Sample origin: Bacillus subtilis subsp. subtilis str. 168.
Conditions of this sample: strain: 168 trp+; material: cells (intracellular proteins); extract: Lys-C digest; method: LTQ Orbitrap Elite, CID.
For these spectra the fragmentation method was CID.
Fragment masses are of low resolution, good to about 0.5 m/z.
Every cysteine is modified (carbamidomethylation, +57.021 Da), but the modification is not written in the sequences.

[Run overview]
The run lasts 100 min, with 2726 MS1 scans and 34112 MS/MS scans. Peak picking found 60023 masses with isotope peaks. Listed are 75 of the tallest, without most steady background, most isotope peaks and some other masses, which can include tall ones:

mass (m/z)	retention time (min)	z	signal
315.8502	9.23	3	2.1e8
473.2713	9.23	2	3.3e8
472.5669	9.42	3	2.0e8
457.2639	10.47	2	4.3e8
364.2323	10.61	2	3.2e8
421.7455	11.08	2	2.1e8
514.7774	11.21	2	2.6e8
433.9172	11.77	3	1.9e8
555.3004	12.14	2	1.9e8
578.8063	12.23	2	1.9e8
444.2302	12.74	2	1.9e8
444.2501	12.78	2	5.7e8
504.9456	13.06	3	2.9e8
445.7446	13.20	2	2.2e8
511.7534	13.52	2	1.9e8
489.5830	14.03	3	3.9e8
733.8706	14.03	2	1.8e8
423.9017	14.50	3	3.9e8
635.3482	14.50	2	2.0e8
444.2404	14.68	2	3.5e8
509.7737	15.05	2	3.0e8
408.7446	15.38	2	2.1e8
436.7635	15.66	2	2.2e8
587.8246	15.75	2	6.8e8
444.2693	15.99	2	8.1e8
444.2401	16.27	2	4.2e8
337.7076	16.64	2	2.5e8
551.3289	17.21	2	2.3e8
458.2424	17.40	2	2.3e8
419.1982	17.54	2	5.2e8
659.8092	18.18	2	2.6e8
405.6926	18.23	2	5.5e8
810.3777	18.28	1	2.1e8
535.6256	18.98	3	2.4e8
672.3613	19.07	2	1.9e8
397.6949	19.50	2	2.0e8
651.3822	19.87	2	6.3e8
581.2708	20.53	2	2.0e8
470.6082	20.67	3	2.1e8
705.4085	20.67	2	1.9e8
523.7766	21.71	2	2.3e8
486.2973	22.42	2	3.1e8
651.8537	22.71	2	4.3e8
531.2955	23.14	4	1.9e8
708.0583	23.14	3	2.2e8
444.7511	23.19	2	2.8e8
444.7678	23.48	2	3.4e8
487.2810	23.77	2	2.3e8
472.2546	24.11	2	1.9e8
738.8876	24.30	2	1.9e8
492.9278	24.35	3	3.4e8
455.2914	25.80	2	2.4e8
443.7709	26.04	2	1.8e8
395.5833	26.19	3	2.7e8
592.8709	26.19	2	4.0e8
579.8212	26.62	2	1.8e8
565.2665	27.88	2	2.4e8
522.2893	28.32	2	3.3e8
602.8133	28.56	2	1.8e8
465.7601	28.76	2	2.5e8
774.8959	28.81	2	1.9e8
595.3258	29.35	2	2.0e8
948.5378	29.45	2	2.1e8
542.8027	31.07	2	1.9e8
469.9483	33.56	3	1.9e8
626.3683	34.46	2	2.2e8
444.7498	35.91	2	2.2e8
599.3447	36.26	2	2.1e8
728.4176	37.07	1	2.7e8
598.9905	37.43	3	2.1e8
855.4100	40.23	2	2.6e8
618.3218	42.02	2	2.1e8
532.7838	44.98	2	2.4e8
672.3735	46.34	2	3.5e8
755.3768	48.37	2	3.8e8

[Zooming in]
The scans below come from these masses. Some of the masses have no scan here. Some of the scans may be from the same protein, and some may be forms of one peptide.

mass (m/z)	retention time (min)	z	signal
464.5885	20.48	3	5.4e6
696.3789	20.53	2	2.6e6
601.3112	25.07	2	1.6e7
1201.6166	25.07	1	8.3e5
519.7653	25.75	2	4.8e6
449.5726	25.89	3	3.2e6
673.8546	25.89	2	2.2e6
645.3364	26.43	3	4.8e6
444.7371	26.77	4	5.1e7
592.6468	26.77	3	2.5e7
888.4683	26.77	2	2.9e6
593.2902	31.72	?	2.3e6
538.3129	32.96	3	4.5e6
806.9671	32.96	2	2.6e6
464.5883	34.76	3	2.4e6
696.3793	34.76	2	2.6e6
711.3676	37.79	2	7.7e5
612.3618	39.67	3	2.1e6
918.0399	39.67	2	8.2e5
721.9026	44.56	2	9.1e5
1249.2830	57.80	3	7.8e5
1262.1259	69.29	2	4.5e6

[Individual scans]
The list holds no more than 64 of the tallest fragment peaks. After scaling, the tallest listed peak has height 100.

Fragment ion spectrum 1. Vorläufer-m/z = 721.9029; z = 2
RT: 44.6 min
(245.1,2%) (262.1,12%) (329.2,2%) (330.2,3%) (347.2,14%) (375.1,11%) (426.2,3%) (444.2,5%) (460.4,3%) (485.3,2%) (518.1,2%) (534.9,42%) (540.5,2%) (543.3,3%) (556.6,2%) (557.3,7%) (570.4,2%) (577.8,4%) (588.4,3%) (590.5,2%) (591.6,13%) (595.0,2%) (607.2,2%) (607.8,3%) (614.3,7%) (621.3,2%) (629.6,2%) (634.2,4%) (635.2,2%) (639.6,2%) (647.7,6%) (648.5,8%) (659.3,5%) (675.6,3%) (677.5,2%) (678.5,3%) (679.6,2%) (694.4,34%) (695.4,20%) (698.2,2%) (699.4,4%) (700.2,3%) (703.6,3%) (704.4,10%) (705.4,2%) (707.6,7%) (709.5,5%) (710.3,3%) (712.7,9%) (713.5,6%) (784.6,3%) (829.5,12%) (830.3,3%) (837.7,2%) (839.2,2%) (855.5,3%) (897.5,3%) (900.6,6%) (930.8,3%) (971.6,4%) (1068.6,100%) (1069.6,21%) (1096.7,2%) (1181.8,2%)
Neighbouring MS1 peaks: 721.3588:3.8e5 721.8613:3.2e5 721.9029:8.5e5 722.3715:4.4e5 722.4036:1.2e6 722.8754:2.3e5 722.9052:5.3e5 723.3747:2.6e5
Peaks accounted for:
- 347.2: y_3
- 460.4: y_4
- 588.4: y_5
- 659.3: y_6
- 829.5: y_8
- 900.6: y_9
- 971.6: y_10
- 1068.6: y_11
- 534.9: y_11²⁺
- 1181.8: y_12
- 591.6: y_12²⁺
- 262.1: b_3
- 375.1: b_4
- 543.3: b_6
- 614.3: b_7
- 855.5: b_10
- 1096.7: b_12
- 329.2: y_3-H2O
- 330.2: y_3-NH3
- 570.4: y_5-H2O
- 444.2: a_5
- 712.7: precursor-H2O²⁺
- 830.3: y_8 13C
- 1069.6: y_11 13C
Peptide candidates: {"GFGLPAAIGAQLAEK": "99%"}

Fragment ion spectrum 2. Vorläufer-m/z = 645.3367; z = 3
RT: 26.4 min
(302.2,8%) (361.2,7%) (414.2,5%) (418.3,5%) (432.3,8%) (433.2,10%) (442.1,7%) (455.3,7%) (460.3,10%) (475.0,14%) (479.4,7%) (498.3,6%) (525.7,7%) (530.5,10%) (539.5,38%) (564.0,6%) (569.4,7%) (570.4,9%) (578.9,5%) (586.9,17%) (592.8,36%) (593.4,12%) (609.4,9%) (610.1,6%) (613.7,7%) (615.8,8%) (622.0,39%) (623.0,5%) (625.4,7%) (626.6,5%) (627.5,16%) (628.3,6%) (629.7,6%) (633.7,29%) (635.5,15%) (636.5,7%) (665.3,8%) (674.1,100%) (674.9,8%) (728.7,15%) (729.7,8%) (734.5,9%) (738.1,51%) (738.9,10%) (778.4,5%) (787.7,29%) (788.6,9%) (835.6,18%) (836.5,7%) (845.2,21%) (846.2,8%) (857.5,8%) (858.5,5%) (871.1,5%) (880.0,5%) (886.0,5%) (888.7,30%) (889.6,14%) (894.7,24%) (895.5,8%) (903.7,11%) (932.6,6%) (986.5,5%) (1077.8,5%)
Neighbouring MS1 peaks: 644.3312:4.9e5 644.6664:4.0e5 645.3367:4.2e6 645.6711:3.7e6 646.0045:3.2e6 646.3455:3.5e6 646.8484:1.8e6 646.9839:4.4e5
Peaks accounted for:
- 479.4: y_4
- 635.5: y_5
- 734.5: y_6
- 835.6: y_7
- 418.3: y_7²⁺
- 475.0: y_8²⁺
- 1077.8: y_9
- 539.5: y_9²⁺
- 625.4: y_11²⁺
- 674.1: y_12²⁺
- 738.1: y_13²⁺
- 787.7: y_14²⁺
- 845.2: y_15²⁺
- 888.7: y_16²⁺
- 592.8: y_16³⁺
- 622.0: y_17³⁺
- 361.2: b_4
- 460.3: b_5
- 857.5: b_9
- 986.5: b_10
- 728.7: b_14²⁺
- 894.7: b_17²⁺
- 530.5: y_9-H2O²⁺
- 570.4: b_6-H2O
- 636.5: y_5 13C
- 836.5: y_7 13C
- 858.5: b_9 13C
Peptide candidates: {"ASSDVKPGDELTVRFGQK": "99%"}

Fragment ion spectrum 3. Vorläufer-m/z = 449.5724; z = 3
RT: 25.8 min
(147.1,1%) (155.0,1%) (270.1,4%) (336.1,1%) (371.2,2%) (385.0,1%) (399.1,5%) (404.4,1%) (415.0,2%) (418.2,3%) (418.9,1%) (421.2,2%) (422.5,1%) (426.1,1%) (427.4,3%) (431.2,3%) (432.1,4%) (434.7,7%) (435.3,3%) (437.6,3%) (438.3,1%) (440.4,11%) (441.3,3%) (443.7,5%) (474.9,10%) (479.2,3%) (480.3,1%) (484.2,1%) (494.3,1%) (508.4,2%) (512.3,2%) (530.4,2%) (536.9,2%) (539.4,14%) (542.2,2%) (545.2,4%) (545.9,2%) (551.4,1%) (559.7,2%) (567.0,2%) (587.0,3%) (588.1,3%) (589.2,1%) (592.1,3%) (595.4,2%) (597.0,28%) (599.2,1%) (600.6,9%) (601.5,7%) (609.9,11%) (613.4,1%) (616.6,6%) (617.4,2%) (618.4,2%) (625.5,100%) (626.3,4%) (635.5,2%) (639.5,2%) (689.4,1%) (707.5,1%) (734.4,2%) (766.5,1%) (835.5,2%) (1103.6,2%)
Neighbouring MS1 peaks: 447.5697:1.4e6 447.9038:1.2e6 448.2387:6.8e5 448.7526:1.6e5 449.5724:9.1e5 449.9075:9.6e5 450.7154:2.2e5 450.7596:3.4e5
Against scan 2, this peptide measures about 587.29 Da lighter. Recurring here: scan 2's y_4, y_7²⁺, y_8²⁺, y_9²⁺ and y_11²⁺. Moved by the same mass, divided by the ion's charge: that scan's b_9 to 270.1 (b_3 here), b_10 to 399.1 (b_4 here), b_14²⁺ to 434.7 (b_8²⁺ here), b_17²⁺ to 600.6 (b_11²⁺ here).
Peaks accounted for:
- 479.2: y_4
- 418.2: y_7²⁺
- 474.9: y_8²⁺
- 539.4: y_9²⁺
- 597.0: y_10²⁺
- 625.5: y_11²⁺
- 270.1: b_3
- 399.1: b_4
- 512.3: b_5
- 434.7: b_8²⁺
- 536.9: b_10²⁺
- 600.6: b_11²⁺
- 618.4: y_5-NH3
- 530.4: y_9-H2O²⁺
- 443.7: precursor-H2O³⁺
- 480.3: y_4 13C
Peptide candidates: {"PGDELTVRFGQK": "99%"}

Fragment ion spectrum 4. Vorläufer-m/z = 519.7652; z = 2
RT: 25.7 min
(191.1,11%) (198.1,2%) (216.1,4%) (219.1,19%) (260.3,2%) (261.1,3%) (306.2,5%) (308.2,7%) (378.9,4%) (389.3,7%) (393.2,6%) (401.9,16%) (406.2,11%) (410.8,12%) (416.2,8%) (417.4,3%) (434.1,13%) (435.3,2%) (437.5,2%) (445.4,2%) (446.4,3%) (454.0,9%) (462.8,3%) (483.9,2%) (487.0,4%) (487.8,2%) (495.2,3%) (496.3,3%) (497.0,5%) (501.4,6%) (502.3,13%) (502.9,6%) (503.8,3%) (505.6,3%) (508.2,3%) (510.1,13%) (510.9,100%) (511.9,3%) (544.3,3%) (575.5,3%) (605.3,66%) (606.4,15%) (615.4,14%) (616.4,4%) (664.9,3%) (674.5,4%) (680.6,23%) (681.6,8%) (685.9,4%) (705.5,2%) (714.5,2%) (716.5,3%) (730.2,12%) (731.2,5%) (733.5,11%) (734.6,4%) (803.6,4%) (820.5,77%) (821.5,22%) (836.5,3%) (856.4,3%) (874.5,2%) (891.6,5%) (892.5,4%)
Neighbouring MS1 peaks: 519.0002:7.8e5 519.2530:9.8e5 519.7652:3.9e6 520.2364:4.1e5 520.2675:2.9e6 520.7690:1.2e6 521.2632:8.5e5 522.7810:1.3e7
Peaks accounted for:
- 393.2: y_3
- 508.2: y_4
- 605.3: y_5
- 733.5: y_6
- 820.5: y_7
- 410.8: y_7²⁺
- 219.1: b_2
- 306.2: b_3
- 434.1: b_4
- 401.9: y_7-H2O²⁺
- 416.2: b_4-H2O
- 191.1: a_2
- 406.2: a_4
- 510.9: precursor-H2O²⁺
- 417.4: b_4-H2O 13C
- 435.3: b_4 13C
- 606.4: y_5 13C
- 734.6: y_6 13C
- 821.5: y_7 13C
Peptide candidates: {"FASQPDFVK": "99%"}

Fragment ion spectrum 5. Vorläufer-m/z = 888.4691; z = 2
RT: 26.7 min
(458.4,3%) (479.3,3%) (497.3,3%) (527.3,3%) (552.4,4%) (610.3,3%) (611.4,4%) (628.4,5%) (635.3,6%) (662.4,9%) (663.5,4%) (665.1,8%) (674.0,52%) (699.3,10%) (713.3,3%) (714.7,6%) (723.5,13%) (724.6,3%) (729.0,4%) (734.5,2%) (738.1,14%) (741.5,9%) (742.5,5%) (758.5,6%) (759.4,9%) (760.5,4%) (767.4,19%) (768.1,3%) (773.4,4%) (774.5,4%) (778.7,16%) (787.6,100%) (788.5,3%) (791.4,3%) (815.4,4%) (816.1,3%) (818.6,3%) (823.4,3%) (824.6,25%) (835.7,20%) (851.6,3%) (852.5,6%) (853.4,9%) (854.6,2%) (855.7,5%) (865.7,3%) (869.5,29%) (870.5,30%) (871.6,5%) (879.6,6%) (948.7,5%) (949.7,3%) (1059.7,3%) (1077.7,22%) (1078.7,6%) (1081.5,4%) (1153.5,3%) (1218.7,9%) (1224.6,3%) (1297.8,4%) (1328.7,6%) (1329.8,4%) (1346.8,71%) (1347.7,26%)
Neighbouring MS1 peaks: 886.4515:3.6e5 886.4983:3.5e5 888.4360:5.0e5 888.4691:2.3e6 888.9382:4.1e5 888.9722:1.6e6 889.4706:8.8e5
Compared with scan 2, the neutral mass is about 158.06 Da lighter. Shared peaks include that scan's y_4, y_5, y_6, y_7, y_9, y_12²⁺, y_13²⁺ and y_14²⁺. Shifted by that mass: that scan's b_9 to 699.3 (b_7 here).
Peaks accounted for:
- 479.3: y_4
- 635.3: y_5
- 734.5: y_6
- 835.7: y_7
- 948.7: y_8
- 1077.7: y_9
- 1346.8: y_12
- 674.0: y_12²⁺
- 738.1: y_13²⁺
- 787.6: y_14²⁺
- 527.3: b_5
- 699.3: b_7
- 1297.8: b_12
- 1059.7: y_9-H2O
- 1328.7: y_12-H2O
- 778.7: y_14-H2O²⁺
- 949.7: y_8 13C
- 1078.7: y_9 13C
- 1347.7: y_12 13C
Peptide candidates: {"SDVKPGDELTVRFGQK": "99%"}

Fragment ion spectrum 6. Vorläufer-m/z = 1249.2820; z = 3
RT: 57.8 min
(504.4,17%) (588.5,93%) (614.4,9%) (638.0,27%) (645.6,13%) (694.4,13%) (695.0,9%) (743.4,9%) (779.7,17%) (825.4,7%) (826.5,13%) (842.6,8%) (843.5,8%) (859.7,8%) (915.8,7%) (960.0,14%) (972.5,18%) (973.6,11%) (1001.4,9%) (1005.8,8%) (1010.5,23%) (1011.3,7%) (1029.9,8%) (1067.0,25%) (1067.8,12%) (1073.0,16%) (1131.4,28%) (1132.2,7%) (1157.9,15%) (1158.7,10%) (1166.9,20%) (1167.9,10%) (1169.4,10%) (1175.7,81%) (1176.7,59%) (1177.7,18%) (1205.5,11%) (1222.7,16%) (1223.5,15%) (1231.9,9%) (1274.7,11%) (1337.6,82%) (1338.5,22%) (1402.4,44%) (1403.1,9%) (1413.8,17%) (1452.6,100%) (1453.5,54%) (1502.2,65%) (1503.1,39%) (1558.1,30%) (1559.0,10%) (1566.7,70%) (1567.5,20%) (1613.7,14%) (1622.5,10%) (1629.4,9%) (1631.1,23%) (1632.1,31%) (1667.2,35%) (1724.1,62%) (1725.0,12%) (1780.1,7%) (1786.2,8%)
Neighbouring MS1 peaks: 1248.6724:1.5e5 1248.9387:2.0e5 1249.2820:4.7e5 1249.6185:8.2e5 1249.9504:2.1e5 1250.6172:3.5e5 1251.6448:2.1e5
Peaks accounted for: -
Peptide candidates: unassigned

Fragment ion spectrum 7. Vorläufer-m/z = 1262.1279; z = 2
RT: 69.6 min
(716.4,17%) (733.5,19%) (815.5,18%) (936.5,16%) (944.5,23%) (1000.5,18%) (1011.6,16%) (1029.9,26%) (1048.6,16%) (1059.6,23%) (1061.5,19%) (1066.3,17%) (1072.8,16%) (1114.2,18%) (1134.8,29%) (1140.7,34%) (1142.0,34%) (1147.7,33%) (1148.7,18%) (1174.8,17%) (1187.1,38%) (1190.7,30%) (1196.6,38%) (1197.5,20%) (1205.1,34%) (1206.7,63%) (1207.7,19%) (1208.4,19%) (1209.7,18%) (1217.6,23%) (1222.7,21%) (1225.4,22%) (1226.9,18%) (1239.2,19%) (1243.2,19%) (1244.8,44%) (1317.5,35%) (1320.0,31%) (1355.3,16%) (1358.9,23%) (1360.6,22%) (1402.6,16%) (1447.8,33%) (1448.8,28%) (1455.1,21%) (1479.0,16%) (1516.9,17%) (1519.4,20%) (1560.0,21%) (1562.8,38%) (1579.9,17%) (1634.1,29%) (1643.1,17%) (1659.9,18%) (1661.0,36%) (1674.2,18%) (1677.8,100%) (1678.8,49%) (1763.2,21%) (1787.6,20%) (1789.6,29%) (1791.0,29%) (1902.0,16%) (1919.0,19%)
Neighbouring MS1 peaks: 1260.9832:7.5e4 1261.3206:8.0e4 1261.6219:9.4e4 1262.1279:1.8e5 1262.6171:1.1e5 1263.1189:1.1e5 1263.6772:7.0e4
Peaks accounted for:
- 815.5: y_7
- 1059.6: y_9
- 1206.7: y_10
- 1447.8: y_12
- 1562.8: y_13
- 1677.8: y_14
- 1791.0: y_15
- 1919.0: y_16
- 1205.1: y_20²⁺
- 733.5: b_6
- 1317.5: b_11
- 1579.9: b_13
- 1659.9: y_14-H2O
- 1902.0: y_16-NH3
- 944.5: y_8 or b_8-NH3
- 1207.7: y_10 13C
- 1448.8: y_12 13C
- 1678.8: y_14 13C
Peptide candidates: {"NQFQSQIDDQIFDELLELAEK": "90%"}

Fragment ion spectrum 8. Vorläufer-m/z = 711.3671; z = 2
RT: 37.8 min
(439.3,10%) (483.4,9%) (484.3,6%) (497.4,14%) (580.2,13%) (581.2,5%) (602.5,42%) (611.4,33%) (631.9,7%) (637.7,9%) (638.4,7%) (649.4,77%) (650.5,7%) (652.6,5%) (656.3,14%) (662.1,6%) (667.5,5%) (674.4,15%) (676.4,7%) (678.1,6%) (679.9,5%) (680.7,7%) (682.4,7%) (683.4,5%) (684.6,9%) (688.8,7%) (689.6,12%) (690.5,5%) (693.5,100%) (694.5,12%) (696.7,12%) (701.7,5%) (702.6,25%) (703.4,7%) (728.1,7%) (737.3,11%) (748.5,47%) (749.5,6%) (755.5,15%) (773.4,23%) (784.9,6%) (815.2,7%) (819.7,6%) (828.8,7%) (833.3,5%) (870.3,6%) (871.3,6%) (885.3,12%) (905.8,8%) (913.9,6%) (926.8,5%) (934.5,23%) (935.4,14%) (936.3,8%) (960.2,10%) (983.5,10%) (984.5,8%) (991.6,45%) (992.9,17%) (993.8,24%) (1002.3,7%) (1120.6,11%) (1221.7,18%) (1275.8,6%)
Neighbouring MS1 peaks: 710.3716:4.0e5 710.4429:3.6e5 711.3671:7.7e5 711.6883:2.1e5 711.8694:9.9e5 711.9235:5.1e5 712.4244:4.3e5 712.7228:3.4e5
Peaks accounted for:
- 439.3: y_3
- 649.4: y_5
- 748.5: y_6
- 934.5: y_7
- 991.6: y_8
- 1120.6: y_9
- 1221.7: y_10
- 611.4: y_10²⁺
- 662.1: y_11²⁺
- 674.4: b_6
- 773.4: b_7
- 983.5: b_9
- 1275.8: b_11
- 602.5: y_10-H2O²⁺
- 656.3: b_6-H2O
- 755.5: b_7-H2O
- 702.6: precursor-H2O²⁺
- 650.5: y_5 13C
- 749.5: y_6 13C
- 935.4: y_7 13C
Peptide candidates: {"VTTEGWVPIYEK": "99%"}

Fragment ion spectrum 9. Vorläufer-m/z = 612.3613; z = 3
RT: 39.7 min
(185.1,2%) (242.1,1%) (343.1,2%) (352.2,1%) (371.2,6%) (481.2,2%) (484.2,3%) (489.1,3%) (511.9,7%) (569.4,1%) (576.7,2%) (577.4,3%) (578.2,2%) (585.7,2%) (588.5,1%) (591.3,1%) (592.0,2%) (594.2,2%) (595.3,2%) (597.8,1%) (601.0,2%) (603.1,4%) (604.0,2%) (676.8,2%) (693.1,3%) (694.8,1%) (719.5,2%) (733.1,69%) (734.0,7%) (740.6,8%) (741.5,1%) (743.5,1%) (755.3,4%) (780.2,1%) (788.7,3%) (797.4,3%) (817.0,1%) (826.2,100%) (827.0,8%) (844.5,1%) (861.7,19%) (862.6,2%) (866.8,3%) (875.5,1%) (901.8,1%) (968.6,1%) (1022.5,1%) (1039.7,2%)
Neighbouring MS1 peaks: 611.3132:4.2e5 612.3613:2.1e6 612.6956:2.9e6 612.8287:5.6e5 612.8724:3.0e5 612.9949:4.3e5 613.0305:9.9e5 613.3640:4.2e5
Peaks accounted for:
- 577.4: y_10²⁺
- 733.1: y_13²⁺
- 489.1: y_13³⁺
- 797.4: y_14²⁺
- 826.2: y_15²⁺
- 861.7: y_16²⁺
- 371.2: b_4
- 343.1: a_4
Peptide candidates: {"LAGEPVDILVNQRIVAK": "90%"}

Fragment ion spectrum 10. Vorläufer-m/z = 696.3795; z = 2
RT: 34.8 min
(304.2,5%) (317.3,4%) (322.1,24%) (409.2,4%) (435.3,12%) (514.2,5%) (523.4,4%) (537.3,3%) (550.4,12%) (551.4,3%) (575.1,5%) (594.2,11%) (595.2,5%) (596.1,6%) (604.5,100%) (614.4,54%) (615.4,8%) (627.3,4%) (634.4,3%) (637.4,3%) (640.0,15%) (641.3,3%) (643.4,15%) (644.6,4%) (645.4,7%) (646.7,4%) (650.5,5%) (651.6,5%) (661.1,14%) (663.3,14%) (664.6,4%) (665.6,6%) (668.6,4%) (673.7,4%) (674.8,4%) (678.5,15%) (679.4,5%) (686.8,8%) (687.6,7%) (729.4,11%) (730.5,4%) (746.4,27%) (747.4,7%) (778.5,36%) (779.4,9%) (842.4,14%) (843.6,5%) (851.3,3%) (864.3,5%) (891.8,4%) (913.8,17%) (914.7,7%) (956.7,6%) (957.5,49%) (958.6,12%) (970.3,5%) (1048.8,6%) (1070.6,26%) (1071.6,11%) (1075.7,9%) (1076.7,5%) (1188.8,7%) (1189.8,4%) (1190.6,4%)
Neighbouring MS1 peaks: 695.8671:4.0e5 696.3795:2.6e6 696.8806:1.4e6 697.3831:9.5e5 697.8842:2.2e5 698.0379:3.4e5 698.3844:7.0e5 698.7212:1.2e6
Peaks accounted for:
- 317.3: y_3
- 614.4: y_6
- 729.4: y_7
- 842.4: y_8
- 957.5: y_9
- 1070.6: y_10
- 604.5: y_11²⁺
- 640.0: y_12²⁺
- 322.1: b_3
- 435.3: b_4
- 550.4: b_5
- 663.3: b_6
- 778.5: b_7
- 1075.7: b_10
- 1188.8: b_11
- 304.2: b_3-H2O
- 645.4: b_6-H2O
- 551.4: b_5 13C
- 615.4: y_6 13C
- 730.5: y_7 13C
- 779.4: b_7 13C
- 843.6: y_8 13C
- 958.6: y_9 13C
- 1071.6: y_10 13C
- 1076.7: b_10 13C
- 1189.8: b_11 13C
Peptide candidates: {"IAHIDIDPAEIGK": "99%"}

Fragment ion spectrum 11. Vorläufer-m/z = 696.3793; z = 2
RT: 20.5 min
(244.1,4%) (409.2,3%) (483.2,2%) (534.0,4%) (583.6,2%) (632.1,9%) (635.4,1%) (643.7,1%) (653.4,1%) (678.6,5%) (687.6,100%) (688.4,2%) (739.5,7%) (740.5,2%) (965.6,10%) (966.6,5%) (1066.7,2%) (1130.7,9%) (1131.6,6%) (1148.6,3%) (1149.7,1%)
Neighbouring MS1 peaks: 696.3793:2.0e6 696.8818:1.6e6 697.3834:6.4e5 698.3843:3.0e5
Peaks accounted for:
- 244.1: y_2
- 739.5: y_6
- 965.6: y_8
- 1066.7: y_9
- 534.0: y_9²⁺
- 632.1: y_11²⁺
- 653.4: b_6
- 409.2: b_4-H2O
- 635.4: b_6-H2O
- 1130.7: b_10-H2O
- 687.6: precursor-H2O²⁺
- 740.5: y_6 13C
- 966.6: y_8 13C
Peptide candidates: {"EPVTPEPRIEPK": "99%"}

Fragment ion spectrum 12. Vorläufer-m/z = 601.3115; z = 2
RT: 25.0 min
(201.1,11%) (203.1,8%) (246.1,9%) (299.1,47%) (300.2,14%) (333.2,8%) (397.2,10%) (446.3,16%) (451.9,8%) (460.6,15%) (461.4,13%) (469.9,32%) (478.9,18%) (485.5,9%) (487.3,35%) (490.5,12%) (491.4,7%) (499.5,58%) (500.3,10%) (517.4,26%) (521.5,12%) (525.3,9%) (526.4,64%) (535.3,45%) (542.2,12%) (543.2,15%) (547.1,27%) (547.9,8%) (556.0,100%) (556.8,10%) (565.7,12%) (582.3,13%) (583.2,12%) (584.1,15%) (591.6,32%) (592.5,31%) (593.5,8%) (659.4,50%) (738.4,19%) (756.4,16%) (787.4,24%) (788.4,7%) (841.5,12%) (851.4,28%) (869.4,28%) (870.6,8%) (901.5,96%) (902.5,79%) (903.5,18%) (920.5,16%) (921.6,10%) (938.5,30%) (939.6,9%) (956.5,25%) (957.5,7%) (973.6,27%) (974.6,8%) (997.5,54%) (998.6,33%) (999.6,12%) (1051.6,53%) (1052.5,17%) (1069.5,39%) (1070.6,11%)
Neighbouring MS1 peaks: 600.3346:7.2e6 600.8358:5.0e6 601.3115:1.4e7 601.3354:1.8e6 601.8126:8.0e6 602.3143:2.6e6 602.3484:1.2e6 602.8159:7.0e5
Peaks accounted for:
- 246.1: y_2
- 333.2: y_3
- 446.3: y_4
- 659.4: y_6
- 787.4: y_7
- 902.5: y_8
- 451.9: y_8²⁺
- 973.6: y_9
- 487.3: y_9²⁺
- 300.2: b_3
- 543.2: b_5
- 756.4: b_7
- 869.4: b_8
- 956.5: b_9
- 1069.5: b_10
- 535.3: b_10²⁺
- 397.2: b_4-H2O
- 525.3: b_5-H2O
- 582.3: b_6-H2O
- 738.4: b_7-H2O
- 851.4: b_8-H2O
- 938.5: b_9-H2O
- 1051.6: b_10-H2O
- 201.1: a_2
- 841.5: a_8
- 788.4: y_7 13C
- 870.6: b_8 13C
- 903.5: y_8 13C
- 939.6: b_9-H2O 13C
- 957.5: b_9 13C
- 974.6: y_9 13C
- 1070.6: b_10 13C
Peptide candidates: {"EVADQGRISIN": "99%"}

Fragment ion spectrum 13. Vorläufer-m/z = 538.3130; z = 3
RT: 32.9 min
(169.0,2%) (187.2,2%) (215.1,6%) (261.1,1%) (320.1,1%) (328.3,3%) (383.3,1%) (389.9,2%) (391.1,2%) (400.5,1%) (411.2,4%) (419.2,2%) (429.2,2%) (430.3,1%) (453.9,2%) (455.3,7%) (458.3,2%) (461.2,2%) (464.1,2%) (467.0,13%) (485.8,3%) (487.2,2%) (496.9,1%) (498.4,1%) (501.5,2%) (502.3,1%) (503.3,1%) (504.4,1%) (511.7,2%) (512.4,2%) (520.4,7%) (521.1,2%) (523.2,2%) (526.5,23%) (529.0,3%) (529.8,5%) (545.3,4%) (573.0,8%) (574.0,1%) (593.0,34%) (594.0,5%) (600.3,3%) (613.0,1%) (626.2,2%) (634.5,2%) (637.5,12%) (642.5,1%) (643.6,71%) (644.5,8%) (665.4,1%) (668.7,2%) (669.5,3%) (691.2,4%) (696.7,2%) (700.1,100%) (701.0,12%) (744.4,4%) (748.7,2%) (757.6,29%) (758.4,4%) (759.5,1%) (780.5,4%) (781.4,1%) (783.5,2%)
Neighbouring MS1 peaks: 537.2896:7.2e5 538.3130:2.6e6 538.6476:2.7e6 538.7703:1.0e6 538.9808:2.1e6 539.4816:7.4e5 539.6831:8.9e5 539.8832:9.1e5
Peaks accounted for:
- 600.3: y_5
- 593.0: y_11²⁺
- 643.6: y_12²⁺
- 700.1: y_13²⁺
- 467.0: y_13³⁺
- 757.6: y_14²⁺
- 215.1: b_2
- 328.3: b_3
- 429.2: b_4
- 411.2: b_4-H2O
Peptide candidates: {"VDITTPSVTVIPRSK": "99%"}

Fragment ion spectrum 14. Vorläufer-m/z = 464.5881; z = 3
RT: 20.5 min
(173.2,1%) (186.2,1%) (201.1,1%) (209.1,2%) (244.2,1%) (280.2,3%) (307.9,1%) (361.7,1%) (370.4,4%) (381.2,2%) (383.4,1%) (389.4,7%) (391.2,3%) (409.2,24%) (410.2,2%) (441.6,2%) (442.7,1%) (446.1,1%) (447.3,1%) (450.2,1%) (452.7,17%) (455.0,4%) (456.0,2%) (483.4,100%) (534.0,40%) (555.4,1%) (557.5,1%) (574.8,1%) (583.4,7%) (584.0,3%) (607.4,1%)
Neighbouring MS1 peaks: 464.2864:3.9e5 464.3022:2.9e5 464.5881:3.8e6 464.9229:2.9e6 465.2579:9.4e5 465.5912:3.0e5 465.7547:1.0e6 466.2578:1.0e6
Peaks accounted for:
- 370.4: y_6²⁺
- 483.4: y_8²⁺
- 534.0: y_9²⁺
- 583.4: y_10²⁺
- 389.4: y_10³⁺
- 409.2: b_4-H2O
- 410.2: b_4-H2O 13C
Peptide candidates: {"EPVTPEPRIEPK": "90%"}

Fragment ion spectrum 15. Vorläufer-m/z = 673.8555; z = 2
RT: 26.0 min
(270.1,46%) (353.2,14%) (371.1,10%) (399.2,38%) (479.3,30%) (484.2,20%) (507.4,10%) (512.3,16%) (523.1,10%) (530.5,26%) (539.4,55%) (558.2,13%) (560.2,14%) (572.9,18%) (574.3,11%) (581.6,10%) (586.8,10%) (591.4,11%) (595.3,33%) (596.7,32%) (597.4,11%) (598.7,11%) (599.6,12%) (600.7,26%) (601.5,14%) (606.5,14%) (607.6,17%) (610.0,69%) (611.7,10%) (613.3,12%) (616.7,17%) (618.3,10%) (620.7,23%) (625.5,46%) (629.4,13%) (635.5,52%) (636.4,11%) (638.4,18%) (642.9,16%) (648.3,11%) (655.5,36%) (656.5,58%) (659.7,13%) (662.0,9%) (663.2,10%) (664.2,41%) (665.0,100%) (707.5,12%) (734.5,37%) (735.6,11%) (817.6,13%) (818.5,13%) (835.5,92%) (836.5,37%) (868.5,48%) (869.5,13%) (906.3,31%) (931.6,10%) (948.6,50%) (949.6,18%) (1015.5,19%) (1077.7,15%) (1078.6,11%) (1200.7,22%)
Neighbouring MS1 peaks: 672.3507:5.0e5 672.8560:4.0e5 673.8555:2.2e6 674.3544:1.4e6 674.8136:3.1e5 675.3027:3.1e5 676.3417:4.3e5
Same neutral mass as scan 3, at another charge and at about the same time. The peaks in common include that scan's b_3, b_4, b_5, y_4, y_9²⁺ and y_11²⁺.
Peaks accounted for:
- 479.3: y_4
- 635.5: y_5
- 734.5: y_6
- 835.5: y_7
- 948.6: y_8
- 1077.7: y_9
- 539.4: y_9²⁺
- 625.5: y_11²⁺
- 270.1: b_3
- 399.2: b_4
- 512.3: b_5
- 613.3: b_6
- 868.5: b_8
- 1015.5: b_9
- 1200.7: b_11
- 618.3: y_5-NH3
- 931.6: y_8-NH3
- 595.3: b_6-H2O
- 371.1: a_4
- 484.2: a_5
- 665.0: precursor-H2O²⁺
- 636.4: y_5 13C
- 735.6: y_6 13C
- 836.5: y_7 13C
- 869.5: b_8 13C
- 949.6: y_8 13C
- 1078.6: y_9 13C
Peptide candidates: {"PGDELTVRFGQK": "99%"}

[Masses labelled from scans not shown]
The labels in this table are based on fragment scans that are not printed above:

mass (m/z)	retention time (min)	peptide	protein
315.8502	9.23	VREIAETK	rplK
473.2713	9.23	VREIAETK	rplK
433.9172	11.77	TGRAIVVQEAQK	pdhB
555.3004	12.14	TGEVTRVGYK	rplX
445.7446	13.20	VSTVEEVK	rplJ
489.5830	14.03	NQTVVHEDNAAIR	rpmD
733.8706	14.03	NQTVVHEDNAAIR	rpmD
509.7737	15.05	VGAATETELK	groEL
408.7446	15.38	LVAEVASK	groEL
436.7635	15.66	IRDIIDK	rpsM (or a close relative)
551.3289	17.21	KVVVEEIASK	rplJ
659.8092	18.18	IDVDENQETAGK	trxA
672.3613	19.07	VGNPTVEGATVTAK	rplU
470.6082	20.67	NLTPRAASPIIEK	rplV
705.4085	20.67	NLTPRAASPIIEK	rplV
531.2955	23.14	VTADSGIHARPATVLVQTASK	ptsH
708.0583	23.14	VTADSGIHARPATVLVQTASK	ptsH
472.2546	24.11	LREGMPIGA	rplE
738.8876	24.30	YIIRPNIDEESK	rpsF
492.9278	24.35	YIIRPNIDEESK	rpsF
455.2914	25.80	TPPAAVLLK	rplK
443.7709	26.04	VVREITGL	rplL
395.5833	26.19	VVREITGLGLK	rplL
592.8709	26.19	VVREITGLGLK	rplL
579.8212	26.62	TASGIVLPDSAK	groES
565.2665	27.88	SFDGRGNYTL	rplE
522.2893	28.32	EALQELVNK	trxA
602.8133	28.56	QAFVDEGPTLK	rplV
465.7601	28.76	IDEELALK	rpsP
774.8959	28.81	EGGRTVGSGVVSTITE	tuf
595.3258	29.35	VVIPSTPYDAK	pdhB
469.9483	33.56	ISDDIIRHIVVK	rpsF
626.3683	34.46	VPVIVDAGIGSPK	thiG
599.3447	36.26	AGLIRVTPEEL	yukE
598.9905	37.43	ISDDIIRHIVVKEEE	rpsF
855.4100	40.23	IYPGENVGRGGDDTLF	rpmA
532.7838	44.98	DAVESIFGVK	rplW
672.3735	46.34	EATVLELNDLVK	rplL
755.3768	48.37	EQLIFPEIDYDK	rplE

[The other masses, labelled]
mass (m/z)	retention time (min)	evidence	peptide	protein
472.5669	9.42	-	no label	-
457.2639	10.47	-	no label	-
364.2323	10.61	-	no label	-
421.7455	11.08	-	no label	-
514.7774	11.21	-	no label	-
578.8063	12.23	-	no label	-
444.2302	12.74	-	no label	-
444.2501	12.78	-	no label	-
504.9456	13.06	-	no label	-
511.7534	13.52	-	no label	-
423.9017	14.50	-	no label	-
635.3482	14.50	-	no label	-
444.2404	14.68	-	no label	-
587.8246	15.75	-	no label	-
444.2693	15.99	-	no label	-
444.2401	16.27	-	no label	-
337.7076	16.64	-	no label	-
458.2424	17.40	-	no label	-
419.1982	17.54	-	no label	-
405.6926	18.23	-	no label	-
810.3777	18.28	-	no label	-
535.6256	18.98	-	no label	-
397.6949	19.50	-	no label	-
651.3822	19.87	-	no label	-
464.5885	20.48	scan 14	EPVTPEPRIEPK	fliY
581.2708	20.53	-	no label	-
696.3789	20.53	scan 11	EPVTPEPRIEPK	fliY
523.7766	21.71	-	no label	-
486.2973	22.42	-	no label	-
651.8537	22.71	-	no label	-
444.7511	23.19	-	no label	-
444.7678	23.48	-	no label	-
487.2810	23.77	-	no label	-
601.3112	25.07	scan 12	EVADQGRISIN	rqcP
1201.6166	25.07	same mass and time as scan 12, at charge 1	EVADQGRISIN	rqcP
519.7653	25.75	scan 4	FASQPDFVK	ilvB
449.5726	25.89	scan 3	PGDELTVRFGQK	rqcP
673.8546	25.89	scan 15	PGDELTVRFGQK	rqcP
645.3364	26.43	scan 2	ASSDVKPGDELTVRFGQK	rqcP
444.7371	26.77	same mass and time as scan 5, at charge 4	SDVKPGDELTVRFGQK	rqcP
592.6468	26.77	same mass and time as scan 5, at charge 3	SDVKPGDELTVRFGQK	rqcP
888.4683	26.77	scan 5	SDVKPGDELTVRFGQK	rqcP
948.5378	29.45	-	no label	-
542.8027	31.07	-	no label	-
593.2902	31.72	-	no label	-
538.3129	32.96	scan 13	VDITTPSVTVIPRSK	fliY
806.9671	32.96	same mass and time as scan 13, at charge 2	VDITTPSVTVIPRSK	fliY
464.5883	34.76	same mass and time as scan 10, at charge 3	IAHIDIDPAEIGK	ilvB
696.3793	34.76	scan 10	IAHIDIDPAEIGK	ilvB
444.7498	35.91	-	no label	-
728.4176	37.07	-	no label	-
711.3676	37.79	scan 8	VTTEGWVPIYEK	mtnD
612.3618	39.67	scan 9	LAGEPVDILVNQRIVAK	fliY
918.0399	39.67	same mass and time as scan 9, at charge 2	LAGEPVDILVNQRIVAK	fliY
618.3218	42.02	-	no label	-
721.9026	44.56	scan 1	GFGLPAAIGAQLAEK	ilvB
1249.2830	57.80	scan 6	no label	-
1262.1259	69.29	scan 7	NQFQSQIDDQIFDELLELAEK	ylxR

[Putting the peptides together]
- Scans 1, 4 and 10: 3 peptides of Acetolactate synthase large subunit (ilvB, P37251). These scans cover residues 311-323, 430-444 and 504-512 of its 574 residues.
- Scans 2, 3, 5, 12 and 15: 4 peptides of RQC P-site tRNA stabilizing factor (rqcP, P37557). These scans cover residues 21-31 and 37-54 of its 86 residues.
- Scans 9, 11, 13 and 14: 3 peptides of Flagellar motor switch phosphatase FliY (fliY, P24073). These scans cover residues 64-78, 244-255 and 334-350 of its 378 residues.